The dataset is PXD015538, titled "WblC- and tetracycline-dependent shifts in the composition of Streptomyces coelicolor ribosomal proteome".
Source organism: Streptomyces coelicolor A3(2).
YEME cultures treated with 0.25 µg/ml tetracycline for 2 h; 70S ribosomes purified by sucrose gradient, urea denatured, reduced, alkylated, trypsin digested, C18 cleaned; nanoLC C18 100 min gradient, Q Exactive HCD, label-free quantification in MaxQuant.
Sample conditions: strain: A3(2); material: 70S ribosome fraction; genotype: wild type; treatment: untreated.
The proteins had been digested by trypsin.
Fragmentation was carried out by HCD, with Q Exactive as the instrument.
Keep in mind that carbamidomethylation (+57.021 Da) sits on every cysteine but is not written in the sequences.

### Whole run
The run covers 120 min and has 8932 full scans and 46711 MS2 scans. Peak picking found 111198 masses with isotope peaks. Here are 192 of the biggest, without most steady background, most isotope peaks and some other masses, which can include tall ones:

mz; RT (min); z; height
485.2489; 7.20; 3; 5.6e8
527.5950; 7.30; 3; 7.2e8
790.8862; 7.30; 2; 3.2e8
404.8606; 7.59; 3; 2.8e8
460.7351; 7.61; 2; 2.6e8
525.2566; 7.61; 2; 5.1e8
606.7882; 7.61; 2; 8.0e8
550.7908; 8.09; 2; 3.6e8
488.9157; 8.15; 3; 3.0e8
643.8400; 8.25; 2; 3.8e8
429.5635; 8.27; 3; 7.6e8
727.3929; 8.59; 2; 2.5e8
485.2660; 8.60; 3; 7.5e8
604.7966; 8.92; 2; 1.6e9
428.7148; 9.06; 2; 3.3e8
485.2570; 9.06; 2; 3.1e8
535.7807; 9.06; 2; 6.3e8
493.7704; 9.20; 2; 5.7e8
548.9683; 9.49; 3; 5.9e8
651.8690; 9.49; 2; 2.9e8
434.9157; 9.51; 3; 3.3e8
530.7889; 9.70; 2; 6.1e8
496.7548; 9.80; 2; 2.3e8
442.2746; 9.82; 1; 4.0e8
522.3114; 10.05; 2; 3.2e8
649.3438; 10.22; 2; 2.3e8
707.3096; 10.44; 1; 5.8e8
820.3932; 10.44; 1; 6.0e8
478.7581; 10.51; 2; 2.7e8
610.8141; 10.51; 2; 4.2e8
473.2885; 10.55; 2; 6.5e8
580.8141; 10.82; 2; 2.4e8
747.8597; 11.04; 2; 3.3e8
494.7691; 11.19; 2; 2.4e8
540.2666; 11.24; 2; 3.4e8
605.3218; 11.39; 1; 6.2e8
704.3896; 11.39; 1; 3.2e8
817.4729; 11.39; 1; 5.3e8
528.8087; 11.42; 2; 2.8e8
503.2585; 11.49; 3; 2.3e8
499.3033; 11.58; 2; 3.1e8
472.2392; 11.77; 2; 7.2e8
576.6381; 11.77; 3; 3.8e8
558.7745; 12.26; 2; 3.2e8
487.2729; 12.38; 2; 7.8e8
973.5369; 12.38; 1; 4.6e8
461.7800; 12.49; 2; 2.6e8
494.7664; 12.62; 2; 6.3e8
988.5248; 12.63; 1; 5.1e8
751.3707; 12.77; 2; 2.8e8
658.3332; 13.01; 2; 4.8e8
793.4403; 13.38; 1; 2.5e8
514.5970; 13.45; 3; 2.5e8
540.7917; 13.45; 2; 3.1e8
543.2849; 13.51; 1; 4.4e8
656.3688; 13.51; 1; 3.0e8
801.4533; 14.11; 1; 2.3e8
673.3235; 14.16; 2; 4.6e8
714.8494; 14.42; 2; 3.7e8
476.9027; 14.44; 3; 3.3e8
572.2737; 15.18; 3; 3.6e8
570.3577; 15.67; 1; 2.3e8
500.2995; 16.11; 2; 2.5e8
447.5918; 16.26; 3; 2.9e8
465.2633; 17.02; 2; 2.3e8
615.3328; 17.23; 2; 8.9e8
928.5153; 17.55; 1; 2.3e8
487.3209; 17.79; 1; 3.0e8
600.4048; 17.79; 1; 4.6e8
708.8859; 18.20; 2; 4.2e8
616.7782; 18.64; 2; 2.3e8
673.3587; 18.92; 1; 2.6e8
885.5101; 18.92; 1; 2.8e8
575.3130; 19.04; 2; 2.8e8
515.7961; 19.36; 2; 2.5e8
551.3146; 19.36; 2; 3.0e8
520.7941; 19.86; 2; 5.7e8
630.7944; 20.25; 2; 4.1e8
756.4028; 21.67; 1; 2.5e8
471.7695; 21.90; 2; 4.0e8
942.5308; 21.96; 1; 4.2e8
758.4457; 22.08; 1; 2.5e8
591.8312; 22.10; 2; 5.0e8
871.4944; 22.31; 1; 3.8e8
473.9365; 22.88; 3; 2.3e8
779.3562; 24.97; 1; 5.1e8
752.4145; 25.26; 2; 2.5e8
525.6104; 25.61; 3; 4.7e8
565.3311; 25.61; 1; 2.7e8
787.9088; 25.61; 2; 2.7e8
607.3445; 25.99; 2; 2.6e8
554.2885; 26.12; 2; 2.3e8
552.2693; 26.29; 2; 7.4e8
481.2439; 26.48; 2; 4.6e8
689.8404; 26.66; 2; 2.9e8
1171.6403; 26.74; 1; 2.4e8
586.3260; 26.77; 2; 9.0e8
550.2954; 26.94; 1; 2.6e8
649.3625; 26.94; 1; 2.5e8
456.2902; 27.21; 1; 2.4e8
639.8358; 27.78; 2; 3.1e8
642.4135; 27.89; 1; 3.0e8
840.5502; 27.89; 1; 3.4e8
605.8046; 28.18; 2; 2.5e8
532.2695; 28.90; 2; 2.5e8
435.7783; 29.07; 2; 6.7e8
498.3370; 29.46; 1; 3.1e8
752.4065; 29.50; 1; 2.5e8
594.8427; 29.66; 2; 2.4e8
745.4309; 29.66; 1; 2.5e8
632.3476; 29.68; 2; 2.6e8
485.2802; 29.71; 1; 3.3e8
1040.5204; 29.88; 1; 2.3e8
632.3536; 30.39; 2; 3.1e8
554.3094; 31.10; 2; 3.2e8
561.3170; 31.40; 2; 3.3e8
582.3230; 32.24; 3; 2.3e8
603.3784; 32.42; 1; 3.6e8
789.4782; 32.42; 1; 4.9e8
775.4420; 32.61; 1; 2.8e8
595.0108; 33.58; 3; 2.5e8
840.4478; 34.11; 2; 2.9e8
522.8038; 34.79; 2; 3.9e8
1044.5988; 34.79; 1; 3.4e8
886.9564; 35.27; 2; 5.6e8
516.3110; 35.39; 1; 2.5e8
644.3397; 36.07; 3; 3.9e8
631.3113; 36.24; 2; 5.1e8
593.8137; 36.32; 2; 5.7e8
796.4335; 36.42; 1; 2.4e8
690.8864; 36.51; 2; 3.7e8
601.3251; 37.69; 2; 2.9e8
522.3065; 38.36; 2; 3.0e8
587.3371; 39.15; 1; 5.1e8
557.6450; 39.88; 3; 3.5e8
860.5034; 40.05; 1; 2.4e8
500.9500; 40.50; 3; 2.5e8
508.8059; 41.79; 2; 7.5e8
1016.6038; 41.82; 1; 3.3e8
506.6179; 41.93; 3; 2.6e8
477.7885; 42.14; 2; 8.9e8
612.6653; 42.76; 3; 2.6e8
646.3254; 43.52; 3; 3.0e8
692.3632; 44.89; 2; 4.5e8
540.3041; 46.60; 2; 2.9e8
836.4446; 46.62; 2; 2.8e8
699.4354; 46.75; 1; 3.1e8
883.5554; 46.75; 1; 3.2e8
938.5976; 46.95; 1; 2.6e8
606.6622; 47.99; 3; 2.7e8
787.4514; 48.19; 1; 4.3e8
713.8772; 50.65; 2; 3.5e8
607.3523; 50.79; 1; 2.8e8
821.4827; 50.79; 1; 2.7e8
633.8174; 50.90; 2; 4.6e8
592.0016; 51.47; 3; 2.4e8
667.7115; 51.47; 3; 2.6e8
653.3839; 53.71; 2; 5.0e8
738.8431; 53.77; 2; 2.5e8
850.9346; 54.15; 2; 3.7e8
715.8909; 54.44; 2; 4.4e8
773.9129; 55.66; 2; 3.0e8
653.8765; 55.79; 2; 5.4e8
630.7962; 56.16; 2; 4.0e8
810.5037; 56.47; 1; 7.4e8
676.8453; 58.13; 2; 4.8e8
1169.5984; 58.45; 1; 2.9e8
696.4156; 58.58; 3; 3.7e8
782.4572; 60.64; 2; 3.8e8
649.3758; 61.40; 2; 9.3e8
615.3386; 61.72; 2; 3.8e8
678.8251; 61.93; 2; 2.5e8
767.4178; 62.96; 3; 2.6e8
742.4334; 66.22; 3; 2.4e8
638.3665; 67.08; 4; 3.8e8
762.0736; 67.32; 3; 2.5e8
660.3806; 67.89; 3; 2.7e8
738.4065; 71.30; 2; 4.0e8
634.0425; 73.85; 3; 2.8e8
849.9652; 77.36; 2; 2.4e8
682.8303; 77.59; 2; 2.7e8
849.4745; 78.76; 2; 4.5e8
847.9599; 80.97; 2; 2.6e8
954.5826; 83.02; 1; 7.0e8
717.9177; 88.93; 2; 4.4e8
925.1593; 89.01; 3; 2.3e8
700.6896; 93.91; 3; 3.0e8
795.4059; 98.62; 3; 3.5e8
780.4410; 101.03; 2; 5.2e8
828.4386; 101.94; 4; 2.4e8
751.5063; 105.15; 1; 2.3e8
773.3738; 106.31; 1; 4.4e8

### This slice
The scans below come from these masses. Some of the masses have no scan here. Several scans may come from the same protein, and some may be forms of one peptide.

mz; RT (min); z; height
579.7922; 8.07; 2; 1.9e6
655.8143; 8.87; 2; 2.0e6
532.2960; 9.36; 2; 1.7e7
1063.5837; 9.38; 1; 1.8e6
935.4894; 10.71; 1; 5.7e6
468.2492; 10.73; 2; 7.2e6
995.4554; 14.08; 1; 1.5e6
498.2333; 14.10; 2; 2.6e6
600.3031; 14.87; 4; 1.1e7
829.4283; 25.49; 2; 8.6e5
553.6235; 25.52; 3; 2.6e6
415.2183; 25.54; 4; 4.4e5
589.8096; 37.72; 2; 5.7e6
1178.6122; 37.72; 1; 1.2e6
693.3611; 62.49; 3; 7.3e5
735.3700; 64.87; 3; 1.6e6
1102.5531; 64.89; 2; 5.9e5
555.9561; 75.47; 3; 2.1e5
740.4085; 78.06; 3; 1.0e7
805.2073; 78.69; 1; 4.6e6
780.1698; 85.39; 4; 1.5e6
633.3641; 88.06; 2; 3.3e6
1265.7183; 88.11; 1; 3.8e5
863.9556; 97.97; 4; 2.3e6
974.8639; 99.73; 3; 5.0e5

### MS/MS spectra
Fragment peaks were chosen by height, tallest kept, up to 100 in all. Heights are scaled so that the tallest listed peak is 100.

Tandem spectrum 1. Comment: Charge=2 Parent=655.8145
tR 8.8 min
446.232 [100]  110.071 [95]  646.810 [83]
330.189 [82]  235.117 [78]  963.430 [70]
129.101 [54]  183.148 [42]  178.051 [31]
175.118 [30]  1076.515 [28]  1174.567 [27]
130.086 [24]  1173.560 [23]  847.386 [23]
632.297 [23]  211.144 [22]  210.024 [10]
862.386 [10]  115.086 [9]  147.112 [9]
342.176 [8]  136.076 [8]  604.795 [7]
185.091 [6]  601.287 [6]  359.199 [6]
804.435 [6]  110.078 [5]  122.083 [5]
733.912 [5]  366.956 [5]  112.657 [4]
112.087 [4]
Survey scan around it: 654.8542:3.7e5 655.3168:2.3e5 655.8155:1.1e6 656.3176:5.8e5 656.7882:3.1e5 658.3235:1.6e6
Likeliest peptide: HPLTTEADSPSR (confidence 0.99)
What each peak is:
mz,ion
110.071,H immonium
112.087,R-17 immonium
175.118,y1
183.148,PL-28 internal
185.091,SP internal
211.144,PL internal
235.117,b2
330.189,b3-18
342.176,y3-17
359.199,y3
446.232,y4
632.297,y6
646.810,precursor-18^2
847.386,b8-18
862.386,y8
963.430,y9
1076.515,y10
1173.560,y11
1174.567,y11 13C

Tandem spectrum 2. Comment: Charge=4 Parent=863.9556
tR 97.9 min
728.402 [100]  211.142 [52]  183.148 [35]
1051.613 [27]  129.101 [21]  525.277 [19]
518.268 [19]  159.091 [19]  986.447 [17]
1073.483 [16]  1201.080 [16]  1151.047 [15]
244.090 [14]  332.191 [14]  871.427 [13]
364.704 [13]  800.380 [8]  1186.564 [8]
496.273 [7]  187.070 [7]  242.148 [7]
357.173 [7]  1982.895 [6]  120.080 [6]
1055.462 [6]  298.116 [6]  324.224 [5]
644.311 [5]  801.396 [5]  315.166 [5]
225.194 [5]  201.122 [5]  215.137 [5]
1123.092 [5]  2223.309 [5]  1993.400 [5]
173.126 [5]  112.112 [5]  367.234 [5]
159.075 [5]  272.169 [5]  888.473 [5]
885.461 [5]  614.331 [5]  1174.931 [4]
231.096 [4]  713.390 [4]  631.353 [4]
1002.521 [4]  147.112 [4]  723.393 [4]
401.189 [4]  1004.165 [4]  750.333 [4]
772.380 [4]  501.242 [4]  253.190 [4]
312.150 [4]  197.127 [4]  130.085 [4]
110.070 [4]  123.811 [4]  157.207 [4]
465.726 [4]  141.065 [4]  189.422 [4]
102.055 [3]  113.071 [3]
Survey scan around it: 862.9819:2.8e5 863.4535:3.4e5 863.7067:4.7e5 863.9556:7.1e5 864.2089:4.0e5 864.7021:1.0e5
Likeliest peptide: GEADRLSAADSLTEIQDITAKDVPLIPLWQGK selected as M+2 (confidence 0.85)
What each peak is:
mz,ion
102.055,E immonium
129.101,y1-18
130.085,y1-17
147.112,y1
159.075,a2
159.091,W immonium
173.126,LS-28 internal
183.148,PL-28 internal
187.070,b2
197.127,VP internal
201.122,LS internal
211.142,PL internal
215.137,LT internal
231.096,TE internal
242.148,IQ internal
244.090,QD internal
312.150,DVP internal
315.166,y3-17
324.224,PLI internal
332.191,y3
357.173,IQD internal
364.704,y6^2
501.242,y4-17
518.268,y4
525.277,PLWQ internal
614.331,y5-17
631.353,y5
644.311,b13^2
728.402,y6
800.380,b8
871.427,b9
986.447,b10
1051.613,y9
1055.462,b11-18
1073.483,b11
1151.047,b22^2
1186.564,b12

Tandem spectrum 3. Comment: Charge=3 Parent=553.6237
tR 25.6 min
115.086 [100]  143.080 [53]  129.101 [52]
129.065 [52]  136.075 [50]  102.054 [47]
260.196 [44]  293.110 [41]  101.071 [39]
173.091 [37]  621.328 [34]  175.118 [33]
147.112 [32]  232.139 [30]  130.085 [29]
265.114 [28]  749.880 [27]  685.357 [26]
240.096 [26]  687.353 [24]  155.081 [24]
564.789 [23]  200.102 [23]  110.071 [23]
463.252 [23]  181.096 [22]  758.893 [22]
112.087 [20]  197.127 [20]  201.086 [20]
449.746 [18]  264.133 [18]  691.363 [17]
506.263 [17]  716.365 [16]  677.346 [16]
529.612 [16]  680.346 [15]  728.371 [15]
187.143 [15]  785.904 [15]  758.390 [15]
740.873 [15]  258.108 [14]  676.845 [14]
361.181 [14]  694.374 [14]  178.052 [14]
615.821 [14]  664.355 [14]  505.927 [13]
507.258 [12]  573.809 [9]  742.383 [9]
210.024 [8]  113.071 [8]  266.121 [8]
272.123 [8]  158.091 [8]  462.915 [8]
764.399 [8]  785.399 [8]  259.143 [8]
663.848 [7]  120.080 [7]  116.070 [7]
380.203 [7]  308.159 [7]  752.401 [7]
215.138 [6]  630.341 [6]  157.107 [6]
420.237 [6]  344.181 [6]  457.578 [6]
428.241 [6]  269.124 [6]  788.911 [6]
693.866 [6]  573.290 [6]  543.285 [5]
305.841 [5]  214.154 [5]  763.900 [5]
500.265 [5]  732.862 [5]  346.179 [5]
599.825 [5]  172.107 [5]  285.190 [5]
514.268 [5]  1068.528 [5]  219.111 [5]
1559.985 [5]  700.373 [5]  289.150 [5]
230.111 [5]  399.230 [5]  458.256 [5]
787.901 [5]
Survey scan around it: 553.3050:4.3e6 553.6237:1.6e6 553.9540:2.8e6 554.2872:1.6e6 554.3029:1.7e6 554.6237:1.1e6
Likeliest peptide: AAEQLTERLEREGR selected as M+1 (confidence 0.99)
What each peak is:
mz,ion
101.071,Q immonium
102.054,E immonium
112.087,R-17 immonium
115.086,a2
143.080,b2
157.107,y1-18
158.091,y1-17
175.118,y1
181.096,y3^2
232.139,y2
259.143,y4^2
272.123,b3
344.181,LTE internal
361.181,y3
380.203,y6^2
399.230,ERL internal
449.746,y7-17^2
458.256,y7^2
462.915,y11^3
463.252,y11^3 13C
505.927,y12^3
506.263,y12^3 13C
514.268,y8-17^2
529.612,y13^3
564.789,y9-17^2
621.328,y10-17^2
685.357,y11-17^2
693.866,y11^2
742.383,b13^2
749.880,y12-17^2
758.390,y12^2
758.893,y12^2 13C
785.399,y13-17^2
785.904,y13-17^2 13C

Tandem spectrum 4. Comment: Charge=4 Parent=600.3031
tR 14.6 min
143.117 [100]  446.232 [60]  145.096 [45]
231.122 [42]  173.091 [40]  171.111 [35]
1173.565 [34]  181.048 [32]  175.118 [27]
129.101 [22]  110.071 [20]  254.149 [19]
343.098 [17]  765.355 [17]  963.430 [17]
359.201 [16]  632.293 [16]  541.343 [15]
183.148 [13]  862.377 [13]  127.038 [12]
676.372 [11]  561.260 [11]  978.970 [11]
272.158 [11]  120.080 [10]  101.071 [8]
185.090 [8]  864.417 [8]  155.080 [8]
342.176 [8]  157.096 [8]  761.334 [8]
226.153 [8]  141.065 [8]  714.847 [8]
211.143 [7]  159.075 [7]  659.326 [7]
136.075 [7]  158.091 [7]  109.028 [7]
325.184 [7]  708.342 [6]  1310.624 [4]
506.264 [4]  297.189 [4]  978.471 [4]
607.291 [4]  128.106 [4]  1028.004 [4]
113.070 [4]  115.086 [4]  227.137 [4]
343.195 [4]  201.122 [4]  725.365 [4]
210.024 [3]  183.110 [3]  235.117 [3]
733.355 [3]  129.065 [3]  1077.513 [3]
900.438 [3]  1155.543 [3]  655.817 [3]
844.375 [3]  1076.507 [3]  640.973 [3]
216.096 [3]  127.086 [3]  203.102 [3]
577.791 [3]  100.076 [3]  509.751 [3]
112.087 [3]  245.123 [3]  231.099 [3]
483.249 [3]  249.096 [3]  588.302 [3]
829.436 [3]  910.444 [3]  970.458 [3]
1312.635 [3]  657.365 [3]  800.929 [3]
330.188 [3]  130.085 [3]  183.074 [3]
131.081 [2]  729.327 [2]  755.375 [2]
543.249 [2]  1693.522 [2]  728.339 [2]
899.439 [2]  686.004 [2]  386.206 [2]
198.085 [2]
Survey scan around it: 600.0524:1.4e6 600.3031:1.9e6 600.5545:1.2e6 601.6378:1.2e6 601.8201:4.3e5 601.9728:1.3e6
Likeliest peptide: AVTAVGTGSNTKHPLTTEADSPSR selected as M+1 (confidence 0.99)
What each peak is:
mz,ion
110.071,H immonium
112.087,R-17 immonium
129.101,VG-28 internal
131.081,GT-28 internal
141.065,GT-18 internal
143.117,a2
145.096,TA-28 internal
155.080,TA-18 internal
157.096,VG internal
158.091,y1-17
159.075,GT internal
171.111,b2
173.091,TA internal
175.118,y1
183.110,VT-18 internal
183.148,PL-28 internal
185.090,SP internal
198.085,NT-18 internal
201.122,VT internal
203.102,TT internal
211.143,PL internal
216.096,NT internal
235.117,HP internal
245.123,y2-17
254.149,b3-18
272.158,b3
325.184,b4-18
342.176,y3-17
343.195,b4
359.201,y3
446.232,y4
543.249,y5-18
561.260,y5
632.293,y6
655.817,y12^2
761.334,y7
844.375,y8-18
862.377,y8
899.439,y17^2
910.444,b19-17^2
963.430,y9
978.471,y19^2
978.970,y19^2 13C
1028.004,y20^2
1076.507,y10
1077.513,y10 13C
1155.543,y11-18
1173.565,y11
1310.624,y12

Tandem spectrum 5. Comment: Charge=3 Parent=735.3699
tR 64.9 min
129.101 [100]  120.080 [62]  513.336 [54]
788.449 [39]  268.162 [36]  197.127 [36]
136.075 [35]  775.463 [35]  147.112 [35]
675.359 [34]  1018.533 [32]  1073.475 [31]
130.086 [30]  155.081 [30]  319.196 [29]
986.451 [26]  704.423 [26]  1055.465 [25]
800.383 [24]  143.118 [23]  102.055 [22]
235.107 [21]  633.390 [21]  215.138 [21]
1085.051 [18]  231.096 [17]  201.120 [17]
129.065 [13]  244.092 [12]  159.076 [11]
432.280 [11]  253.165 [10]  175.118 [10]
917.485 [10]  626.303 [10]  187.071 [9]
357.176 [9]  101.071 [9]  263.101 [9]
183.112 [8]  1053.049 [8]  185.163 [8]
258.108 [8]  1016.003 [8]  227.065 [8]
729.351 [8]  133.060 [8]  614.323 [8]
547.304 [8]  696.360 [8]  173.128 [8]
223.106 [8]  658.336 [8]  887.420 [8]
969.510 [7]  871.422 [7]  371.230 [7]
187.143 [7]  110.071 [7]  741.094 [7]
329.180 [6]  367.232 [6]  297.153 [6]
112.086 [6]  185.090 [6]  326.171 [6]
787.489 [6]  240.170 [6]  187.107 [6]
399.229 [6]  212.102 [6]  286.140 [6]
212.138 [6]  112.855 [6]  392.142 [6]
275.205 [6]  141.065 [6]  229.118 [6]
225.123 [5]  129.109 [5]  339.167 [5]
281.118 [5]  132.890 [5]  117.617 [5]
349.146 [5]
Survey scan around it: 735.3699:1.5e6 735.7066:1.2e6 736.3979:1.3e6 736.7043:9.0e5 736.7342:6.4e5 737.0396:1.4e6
Likeliest peptide: GEADRLSAADSLTEIQDITAK (confidence 0.99)
What each peak is:
mz,ion
101.071,Q immonium
102.055,E immonium
112.086,R-17 immonium
129.101,y1-18
130.086,y1-17
147.112,y1
159.076,a2
187.071,b2
201.120,y2-17
258.108,b3
319.196,y3
329.180,y6-18^2
357.176,IQD internal
432.280,y4
547.304,y5
658.336,y6-17
675.359,y6
729.351,b7
788.449,y7
800.383,b8
871.422,b9
917.485,y8
986.451,b10
1018.533,y9
1055.465,b11-18
1073.475,b11

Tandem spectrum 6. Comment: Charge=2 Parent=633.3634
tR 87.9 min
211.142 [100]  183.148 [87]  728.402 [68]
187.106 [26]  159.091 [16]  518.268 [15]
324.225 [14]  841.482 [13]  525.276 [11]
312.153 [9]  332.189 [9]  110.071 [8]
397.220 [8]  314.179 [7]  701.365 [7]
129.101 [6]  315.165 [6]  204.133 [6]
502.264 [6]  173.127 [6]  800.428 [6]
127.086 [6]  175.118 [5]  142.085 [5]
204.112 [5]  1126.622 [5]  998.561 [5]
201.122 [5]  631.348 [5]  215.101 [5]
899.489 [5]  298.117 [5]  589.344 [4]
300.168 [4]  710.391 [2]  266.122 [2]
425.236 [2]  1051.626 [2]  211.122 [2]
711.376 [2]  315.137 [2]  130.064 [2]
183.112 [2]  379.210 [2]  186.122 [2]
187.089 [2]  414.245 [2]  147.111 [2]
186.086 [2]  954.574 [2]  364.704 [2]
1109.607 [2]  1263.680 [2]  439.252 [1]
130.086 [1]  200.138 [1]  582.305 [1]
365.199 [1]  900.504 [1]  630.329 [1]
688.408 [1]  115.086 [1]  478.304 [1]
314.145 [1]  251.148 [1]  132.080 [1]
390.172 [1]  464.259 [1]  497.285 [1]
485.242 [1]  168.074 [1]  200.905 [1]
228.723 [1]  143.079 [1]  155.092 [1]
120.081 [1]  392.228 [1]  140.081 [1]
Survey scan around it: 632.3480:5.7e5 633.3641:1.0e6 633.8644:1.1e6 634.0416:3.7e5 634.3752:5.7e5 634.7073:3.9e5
Likeliest peptide: DVPLIPLWQGK (confidence 0.99)
What each peak is:
mz,ion
129.101,y1-18
130.086,y1-17
147.111,y1
159.091,W immonium
186.122,y2-18
187.106,a2
204.133,y2
215.101,b2
312.153,b3
314.179,y3-18
315.165,y3-17
324.225,PLI internal
332.189,y3
364.704,y6^2
397.220,PLW internal
425.236,b4
518.268,y4
525.276,PLWQ internal
631.348,y5
711.376,y6-17
728.402,y6
841.482,y7
954.574,y8
1051.626,y9
Probably co-isolated: ISIPLIHQVVVAQNAAAR, charge 3, m/z 634.04; its peaks: y1 175.118, b2 201.122, y6 630.329, y7 701.365, y8 800.428, y10 998.561, y11 1126.622, y12 1263.680

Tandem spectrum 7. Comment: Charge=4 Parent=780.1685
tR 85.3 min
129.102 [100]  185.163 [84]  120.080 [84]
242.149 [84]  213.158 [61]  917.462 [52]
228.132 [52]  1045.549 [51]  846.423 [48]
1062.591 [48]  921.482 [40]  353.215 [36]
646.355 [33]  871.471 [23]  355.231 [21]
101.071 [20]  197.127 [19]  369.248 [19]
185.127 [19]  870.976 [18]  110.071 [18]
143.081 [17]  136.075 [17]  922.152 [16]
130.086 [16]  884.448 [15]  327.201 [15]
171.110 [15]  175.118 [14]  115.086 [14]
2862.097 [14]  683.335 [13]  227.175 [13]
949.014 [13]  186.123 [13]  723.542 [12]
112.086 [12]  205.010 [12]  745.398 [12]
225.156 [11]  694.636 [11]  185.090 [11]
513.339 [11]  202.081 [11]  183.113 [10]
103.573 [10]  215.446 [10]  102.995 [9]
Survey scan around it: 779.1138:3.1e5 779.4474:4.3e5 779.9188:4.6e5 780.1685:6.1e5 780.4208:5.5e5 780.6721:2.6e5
Likeliest peptide: AAVLLLTSDRGLAGAFNSNSIKAAEQLTER selected as M+1 (confidence 0.80)
What each peak is:
mz,ion
101.071,Q immonium
112.086,R-17 immonium
115.086,a2
120.080,F immonium
143.081,b2
175.118,y1
242.149,b3
355.231,b4
646.355,y5
846.423,y7
917.462,y8
921.482,y26^3
1045.549,y9

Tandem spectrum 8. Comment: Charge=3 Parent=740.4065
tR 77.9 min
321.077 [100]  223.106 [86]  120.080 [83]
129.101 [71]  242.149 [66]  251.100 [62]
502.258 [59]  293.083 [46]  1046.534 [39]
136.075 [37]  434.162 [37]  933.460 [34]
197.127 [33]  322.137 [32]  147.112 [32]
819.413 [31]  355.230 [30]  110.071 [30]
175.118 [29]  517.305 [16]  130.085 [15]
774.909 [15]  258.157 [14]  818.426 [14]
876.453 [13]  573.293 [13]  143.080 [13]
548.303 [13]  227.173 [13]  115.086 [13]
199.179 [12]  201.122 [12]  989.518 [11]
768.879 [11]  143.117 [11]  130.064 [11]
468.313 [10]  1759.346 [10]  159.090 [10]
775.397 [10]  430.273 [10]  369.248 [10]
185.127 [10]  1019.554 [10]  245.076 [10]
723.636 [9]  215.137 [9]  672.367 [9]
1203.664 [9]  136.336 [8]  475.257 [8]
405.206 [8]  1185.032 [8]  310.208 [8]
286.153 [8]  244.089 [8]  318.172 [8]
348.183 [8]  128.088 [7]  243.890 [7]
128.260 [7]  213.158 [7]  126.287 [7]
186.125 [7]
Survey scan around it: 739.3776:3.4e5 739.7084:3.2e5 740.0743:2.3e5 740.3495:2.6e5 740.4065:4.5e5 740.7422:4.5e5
Likeliest peptide: AAVLLLTSDRGLAGAFNSNSIK selected as M+1 (confidence 0.90)
What each peak is:
mz,ion
115.086,a2
120.080,F immonium
129.101,y1-18
130.085,y1-17
143.080,b2
147.112,y1
242.149,b3
355.230,b4
405.206,y7^2
468.313,b5
548.303,y5
768.879,y15^2
819.413,y16^2

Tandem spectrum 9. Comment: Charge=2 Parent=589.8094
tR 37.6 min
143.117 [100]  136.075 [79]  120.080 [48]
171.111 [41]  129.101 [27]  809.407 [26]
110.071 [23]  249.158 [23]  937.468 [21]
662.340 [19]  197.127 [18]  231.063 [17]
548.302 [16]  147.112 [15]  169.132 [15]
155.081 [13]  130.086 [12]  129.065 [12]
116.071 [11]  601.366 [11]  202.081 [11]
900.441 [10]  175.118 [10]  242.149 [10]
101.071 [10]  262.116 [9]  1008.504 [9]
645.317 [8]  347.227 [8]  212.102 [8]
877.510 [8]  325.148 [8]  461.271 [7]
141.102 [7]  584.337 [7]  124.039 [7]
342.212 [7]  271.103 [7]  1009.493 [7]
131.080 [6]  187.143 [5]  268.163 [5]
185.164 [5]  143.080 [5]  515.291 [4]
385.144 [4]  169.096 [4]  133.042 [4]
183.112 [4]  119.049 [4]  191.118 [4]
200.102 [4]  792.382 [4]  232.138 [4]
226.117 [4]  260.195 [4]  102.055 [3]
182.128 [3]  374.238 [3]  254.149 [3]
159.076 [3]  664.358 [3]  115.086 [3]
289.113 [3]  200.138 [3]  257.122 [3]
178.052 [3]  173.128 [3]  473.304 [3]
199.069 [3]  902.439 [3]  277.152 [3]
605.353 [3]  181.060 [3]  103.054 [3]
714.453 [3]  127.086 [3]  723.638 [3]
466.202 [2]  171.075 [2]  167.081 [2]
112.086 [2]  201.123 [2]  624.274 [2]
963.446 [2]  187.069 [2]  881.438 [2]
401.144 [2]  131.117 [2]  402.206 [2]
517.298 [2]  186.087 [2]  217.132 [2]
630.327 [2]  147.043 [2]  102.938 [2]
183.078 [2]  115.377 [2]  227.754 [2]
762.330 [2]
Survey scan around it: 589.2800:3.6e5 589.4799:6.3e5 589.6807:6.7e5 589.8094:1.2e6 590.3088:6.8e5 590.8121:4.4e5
Likeliest peptide: GLAGAFNSNSIK (confidence 0.99)
What each peak is:
mz,ion
120.080,F immonium
129.101,y1-18
130.086,y1-17
143.117,a2
147.112,y1
171.111,b2
200.102,AGA internal
242.149,b3
260.195,y2
271.103,SNS-18 internal
289.113,SNS internal
347.227,y3
461.271,y4
548.302,y5
645.317,y6-17
662.340,y6
792.382,y7-17
809.407,y7
937.468,y9
1008.504,y10

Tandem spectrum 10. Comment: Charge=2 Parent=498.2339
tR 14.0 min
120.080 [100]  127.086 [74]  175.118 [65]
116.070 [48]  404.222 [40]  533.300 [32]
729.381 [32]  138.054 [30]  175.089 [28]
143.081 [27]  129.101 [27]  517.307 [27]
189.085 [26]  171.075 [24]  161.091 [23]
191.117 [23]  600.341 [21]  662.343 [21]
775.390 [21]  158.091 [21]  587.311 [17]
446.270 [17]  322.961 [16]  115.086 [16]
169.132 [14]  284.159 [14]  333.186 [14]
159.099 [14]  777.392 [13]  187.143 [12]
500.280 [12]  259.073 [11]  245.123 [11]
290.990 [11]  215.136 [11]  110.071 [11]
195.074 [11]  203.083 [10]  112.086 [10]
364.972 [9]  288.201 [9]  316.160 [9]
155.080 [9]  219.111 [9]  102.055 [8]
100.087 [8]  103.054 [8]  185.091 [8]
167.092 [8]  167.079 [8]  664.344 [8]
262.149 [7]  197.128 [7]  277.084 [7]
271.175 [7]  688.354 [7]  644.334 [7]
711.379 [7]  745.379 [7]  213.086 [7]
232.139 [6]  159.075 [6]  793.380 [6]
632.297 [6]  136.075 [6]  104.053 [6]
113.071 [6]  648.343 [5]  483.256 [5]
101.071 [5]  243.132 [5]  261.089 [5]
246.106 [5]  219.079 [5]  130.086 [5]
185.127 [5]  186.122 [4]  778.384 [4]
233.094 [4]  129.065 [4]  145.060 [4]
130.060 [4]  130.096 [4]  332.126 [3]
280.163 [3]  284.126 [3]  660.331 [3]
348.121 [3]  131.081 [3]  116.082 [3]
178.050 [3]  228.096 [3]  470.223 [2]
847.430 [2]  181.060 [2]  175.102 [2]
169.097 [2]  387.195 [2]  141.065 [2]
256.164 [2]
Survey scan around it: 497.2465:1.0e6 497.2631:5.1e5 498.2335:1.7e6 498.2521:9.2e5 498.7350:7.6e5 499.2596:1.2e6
Likeliest peptide: AMEM[+15.9949]IAASR (confidence 0.85); or AM[+15.9949]EMIAASR (confidence 0.10)
The peaks do not settle the modification site.
What each peak is (best match):
mz,ion
102.055,E immonium
104.053,M immonium
112.086,R-17 immonium
158.091,y1-17
175.089,a2
175.118,y1
203.083,b2
245.123,y2-17
256.164,IAA internal
262.149,y2
316.160,y3-17
332.126,b3
333.186,y3
387.195,y4-17
404.222,y4
500.280,y5-17
517.307,y5
600.341,y6-64
664.344,y6
729.381,y7-64
793.380,y7

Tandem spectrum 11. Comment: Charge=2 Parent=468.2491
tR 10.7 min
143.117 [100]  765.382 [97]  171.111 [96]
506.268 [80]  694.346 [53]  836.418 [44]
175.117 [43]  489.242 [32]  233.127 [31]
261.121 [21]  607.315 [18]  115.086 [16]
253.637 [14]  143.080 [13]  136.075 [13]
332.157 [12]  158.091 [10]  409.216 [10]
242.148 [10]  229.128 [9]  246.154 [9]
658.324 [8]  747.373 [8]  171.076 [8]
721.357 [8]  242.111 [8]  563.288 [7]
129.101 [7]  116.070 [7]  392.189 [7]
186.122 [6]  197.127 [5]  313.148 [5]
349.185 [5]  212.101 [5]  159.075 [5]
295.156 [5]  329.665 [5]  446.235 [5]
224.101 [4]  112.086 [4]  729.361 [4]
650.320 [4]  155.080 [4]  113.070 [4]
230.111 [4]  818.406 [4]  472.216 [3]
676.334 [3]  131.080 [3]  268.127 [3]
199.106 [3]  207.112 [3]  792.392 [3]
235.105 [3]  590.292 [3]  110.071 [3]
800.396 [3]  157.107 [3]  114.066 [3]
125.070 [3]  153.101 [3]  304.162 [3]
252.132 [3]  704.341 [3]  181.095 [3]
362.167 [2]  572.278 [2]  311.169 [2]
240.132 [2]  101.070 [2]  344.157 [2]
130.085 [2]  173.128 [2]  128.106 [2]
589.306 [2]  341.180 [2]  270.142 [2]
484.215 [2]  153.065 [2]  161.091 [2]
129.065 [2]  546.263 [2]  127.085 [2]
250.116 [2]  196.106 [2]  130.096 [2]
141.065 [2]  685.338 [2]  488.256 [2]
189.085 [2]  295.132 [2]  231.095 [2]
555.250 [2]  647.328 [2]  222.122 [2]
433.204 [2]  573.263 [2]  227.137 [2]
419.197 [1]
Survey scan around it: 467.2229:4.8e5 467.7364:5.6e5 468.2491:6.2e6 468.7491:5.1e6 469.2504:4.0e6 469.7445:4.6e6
Likeliest peptide: VAASTPYAR (confidence 0.99)
What each peak is:
mz,ion
112.086,R-17 immonium
115.086,AA-28 internal
131.080,AS-28 internal
136.075,Y immonium
141.065,AS-18 internal
143.080,AA internal
143.117,a2
153.101,b2-18
157.107,y1-18
158.091,y1-17
159.075,AS internal
161.091,ST-28 internal
171.076,ST-18 internal
171.111,b2
175.117,y1
181.095,TP-18 internal
189.085,ST internal
199.106,TP internal
207.112,YA-28 internal
212.101,AAS-18 internal
229.128,y2-17
230.111,AAS internal
233.127,PY-28 internal
235.105,YA internal
242.148,b3
246.154,y2
253.637,y4^2
261.121,PY internal
295.156,y5-18^2
304.162,y5^2
311.169,b4-18
332.157,PYA internal
344.157,TPY-18 internal
362.167,TPY internal
392.189,y3-17
409.216,y3
433.204,TPYA internal
488.256,y4-18
489.242,y4-17
506.268,y4
589.306,y5-18
590.292,y5-17
607.315,y5
676.334,y6-18
694.346,y6
747.373,y7-18
765.382,y7
818.406,y8-18
836.418,y8

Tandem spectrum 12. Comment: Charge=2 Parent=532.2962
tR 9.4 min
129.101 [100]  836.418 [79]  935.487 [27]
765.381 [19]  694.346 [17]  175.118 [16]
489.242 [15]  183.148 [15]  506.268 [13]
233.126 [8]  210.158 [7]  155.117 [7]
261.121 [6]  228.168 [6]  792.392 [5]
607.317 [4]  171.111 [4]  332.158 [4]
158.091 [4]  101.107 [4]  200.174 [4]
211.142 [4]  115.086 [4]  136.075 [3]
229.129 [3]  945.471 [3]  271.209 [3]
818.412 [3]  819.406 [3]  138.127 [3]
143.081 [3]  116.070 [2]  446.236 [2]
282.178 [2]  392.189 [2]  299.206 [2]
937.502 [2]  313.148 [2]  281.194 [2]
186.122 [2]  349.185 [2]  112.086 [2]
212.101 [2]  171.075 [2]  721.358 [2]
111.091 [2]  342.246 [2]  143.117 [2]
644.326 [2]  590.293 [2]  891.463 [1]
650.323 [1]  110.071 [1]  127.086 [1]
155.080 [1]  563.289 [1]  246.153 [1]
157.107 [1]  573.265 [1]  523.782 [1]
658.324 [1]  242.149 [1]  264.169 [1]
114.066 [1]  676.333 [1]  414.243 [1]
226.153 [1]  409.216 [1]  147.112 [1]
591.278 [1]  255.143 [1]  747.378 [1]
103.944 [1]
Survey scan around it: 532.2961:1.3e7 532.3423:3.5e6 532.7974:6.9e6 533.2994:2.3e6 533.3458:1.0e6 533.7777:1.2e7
Against scan 11, this peptide measures about 128.09 Da heavier. Shared peaks include scan 11's y1, y2, y3, y4, y5, y6, y7 and y8. Moved by the same mass: that scan's b2 to 299.206 (b3 here).
Likeliest peptide: KVAASTPYAR (confidence 0.99)
What each peak is:
mz,ion
101.107,a1
112.086,R-17 immonium
115.086,AA-28 internal
136.075,Y immonium
143.081,AA internal
143.117,VA-28 internal
157.107,y1-18
158.091,y1-17
171.111,VA internal
175.118,y1
200.174,a2
210.158,b2-18
211.142,b2-17
228.168,b2
229.129,y2-17
233.126,PY-28 internal
242.149,VAA internal
246.153,y2
261.121,PY internal
271.209,a3
281.194,b3-18
282.178,b3-17
299.206,b3
332.158,PYA internal
392.189,y3-17
409.216,y3
489.242,y4-17
506.268,y4
523.782,precursor-17^2
590.293,y5-17
607.317,y5
676.333,y6-18
694.346,y6
747.378,y7-18
765.381,y7
818.412,y8-18
836.418,y8
935.487,y9

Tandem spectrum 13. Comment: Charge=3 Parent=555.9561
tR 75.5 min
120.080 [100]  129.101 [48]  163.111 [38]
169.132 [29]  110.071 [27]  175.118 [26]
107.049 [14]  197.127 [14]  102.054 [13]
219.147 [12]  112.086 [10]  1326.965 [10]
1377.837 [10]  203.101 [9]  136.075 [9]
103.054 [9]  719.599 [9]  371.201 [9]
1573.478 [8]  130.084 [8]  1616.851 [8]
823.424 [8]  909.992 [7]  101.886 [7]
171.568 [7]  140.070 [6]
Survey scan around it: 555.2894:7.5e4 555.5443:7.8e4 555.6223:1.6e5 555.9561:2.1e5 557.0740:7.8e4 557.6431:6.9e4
Likeliest peptide: no peptide assigned

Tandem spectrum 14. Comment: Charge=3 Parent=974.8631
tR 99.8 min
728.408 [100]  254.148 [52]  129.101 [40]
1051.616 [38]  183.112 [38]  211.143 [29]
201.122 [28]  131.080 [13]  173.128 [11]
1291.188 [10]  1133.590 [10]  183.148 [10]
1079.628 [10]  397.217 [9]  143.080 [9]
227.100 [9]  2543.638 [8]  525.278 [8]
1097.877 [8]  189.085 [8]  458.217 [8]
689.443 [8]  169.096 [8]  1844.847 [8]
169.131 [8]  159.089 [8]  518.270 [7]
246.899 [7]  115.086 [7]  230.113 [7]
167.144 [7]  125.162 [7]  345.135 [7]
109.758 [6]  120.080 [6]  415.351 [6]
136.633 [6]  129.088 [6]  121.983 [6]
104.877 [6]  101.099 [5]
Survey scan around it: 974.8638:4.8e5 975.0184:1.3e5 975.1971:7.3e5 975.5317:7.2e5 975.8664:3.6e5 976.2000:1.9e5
Compared with scan 6, this peptide measures about 1656.86 Da heavier. The peaks in common include scan 6's y4, y6 and y9.
Likeliest peptide: LSAADSLTEIQDITAKDVPLIPLWQGK (confidence 0.60)
What each peak is:
mz,ion
115.086,AA-28 internal
129.101,y1-18
143.080,AA internal
159.089,W immonium
173.128,a2
183.112,b2-18
183.148,PL-28 internal
201.122,b2
211.143,PL internal
230.113,SAA internal
254.148,b3-18
345.135,SAAD internal
397.217,PLW internal
458.217,b5
518.270,y4
525.278,PLWQ internal
728.408,y6
1051.616,y9

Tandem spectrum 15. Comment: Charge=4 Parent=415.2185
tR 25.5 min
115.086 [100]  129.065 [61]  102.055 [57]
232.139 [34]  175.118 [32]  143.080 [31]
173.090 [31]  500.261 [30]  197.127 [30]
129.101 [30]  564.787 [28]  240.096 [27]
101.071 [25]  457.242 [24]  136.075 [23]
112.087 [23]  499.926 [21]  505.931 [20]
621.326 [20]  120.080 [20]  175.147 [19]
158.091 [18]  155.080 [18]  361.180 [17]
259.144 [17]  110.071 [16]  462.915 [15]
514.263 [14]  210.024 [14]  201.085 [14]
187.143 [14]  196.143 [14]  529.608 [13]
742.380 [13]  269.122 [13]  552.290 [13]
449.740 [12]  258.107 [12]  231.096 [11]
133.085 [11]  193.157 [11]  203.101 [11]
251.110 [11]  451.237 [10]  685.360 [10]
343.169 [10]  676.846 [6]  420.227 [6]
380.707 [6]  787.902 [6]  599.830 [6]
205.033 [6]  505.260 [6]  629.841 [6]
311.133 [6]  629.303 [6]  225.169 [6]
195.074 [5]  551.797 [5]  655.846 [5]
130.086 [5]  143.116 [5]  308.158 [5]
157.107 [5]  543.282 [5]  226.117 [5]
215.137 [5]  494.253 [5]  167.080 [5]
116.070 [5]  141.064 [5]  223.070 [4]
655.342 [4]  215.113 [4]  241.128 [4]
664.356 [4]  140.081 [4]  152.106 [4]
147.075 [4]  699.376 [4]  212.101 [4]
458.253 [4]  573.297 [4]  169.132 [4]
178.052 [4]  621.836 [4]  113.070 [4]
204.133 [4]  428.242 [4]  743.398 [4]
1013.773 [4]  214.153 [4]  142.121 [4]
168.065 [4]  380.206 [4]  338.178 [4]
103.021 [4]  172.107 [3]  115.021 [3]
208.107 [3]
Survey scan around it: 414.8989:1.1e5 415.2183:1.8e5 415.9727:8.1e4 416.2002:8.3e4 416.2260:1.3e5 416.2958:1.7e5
Likeliest peptide: AAEQLTERLEREGR (confidence 0.99)
What each peak is:
mz,ion
101.071,Q immonium
102.055,E immonium
112.087,R-17 immonium
115.086,a2
143.080,b2
157.107,y1-18
158.091,y1-17
175.118,y1
215.113,y2-17
232.139,y2
259.144,y4^2
343.169,y3-18
361.180,y3
380.206,y6^2
420.227,y10^3
449.740,y7-17^2
458.253,y7^2
462.915,y11^3
505.931,y12^3
514.263,y8-17^2
529.608,y13^3
564.787,y9-17^2
573.297,y9^2
621.326,y10-17^2
629.841,y10^2
685.360,y11-17^2
742.380,b13^2

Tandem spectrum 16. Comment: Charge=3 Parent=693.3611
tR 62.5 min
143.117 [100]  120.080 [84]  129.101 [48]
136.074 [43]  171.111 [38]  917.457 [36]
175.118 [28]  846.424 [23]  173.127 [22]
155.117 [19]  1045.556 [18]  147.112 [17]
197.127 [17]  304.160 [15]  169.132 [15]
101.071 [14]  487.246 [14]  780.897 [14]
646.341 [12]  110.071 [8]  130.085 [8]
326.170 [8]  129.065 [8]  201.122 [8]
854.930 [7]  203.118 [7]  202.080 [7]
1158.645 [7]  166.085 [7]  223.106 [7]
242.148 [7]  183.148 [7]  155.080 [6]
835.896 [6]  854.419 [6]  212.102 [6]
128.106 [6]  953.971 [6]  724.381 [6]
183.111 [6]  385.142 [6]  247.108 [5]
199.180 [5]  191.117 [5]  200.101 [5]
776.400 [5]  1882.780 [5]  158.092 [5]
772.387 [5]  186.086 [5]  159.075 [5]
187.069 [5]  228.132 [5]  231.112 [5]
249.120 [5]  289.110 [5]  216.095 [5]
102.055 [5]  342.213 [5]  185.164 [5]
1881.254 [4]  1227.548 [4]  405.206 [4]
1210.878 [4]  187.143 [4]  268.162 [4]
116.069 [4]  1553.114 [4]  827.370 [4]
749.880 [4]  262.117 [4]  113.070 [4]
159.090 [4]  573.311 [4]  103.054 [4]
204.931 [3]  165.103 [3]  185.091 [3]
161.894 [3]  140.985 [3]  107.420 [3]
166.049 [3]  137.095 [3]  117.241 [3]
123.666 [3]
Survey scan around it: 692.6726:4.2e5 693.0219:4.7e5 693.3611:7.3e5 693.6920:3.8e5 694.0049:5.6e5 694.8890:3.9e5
Likeliest peptide: GLAGAFNSNSIKAAEQLTER selected as M+1 (confidence 0.99)
What each peak is:
mz,ion
101.071,Q immonium
102.055,E immonium
120.080,F immonium
129.065,AG internal
143.117,a2
158.092,y1-17
171.111,b2
173.127,SI-28 internal
175.118,y1
183.111,SI-18 internal
200.101,AGA internal
201.122,SI internal
202.080,NS internal
242.148,b3
262.117,FN internal
289.110,SNS internal
304.160,y2
405.206,y3
646.341,y5
772.387,y14-17^2
780.897,y14^2
846.424,y7
854.419,y15^2
917.457,y8
953.971,y18^2
1045.556,y9
1158.645,y10

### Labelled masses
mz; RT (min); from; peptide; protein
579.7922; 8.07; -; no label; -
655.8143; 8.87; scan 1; HPLTTEADSPSR; atpG
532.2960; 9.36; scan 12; KVAASTPYAR; atpG
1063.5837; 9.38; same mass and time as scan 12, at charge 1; KVAASTPYAR; atpG
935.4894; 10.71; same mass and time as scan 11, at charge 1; VAASTPYAR; atpG
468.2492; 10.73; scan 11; VAASTPYAR; atpG
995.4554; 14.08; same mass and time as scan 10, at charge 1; AMEM[+15.9949]IAASR (site uncertain); atpG
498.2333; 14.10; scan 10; AMEM[+15.9949]IAASR (site uncertain); atpG
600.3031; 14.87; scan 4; AVTAVGTGSNTKHPLTTEADSPSR selected as M+1; atpG
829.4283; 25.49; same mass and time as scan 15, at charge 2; AAEQLTERLEREGR; atpG
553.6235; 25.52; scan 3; AAEQLTERLEREGR selected as M+1; atpG
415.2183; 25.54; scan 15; AAEQLTERLEREGR; atpG
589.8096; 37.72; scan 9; GLAGAFNSNSIK; atpG
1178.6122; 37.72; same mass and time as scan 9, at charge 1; GLAGAFNSNSIK; atpG
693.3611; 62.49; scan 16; GLAGAFNSNSIKAAEQLTER selected as M+1; atpG
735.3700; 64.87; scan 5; GEADRLSAADSLTEIQDITAK; Lipoprotein oligopeptide binding protein (Q9RJ53)
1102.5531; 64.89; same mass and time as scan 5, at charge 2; GEADRLSAADSLTEIQDITAK; Lipoprotein oligopeptide binding protein (Q9RJ53)
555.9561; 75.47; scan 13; no label; -
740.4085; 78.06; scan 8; AAVLLLTSDRGLAGAFNSNSIK selected as M+1; atpG
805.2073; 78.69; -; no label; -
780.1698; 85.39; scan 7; AAVLLLTSDRGLAGAFNSNSIKAAEQLTER selected as M+1 (uncertain); atpG, if the peptide is right
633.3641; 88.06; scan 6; DVPLIPLWQGK; Lipoprotein oligopeptide binding protein (Q9RJ53)
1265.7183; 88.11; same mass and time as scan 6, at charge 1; DVPLIPLWQGK; Lipoprotein oligopeptide binding protein (Q9RJ53)
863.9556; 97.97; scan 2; GEADRLSAADSLTEIQDITAKDVPLIPLWQGK selected as M+2; Lipoprotein oligopeptide binding protein (Q9RJ53)
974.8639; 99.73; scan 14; LSAADSLTEIQDITAKDVPLIPLWQGK (uncertain); Lipoprotein oligopeptide binding protein (Q9RJ53), if the peptide is right

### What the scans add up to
- Scans 1, 3, 4, 8, 9, 10, 11, 12, 15 and 16: 9 peptides of ATP synthase gamma chain (atpG, Q9K4D4). These scans cover residues 24-32, 39-48 and 53-112 of its 305 residues. Scan 7 may belong here too.
- Scans 2, 5 and 6: 3 peptides of Lipoprotein oligopeptide binding protein (SCO1655, Q9RJ53). These scans cover residues 470-501 of its 534 residues. Scan 14 may belong here too.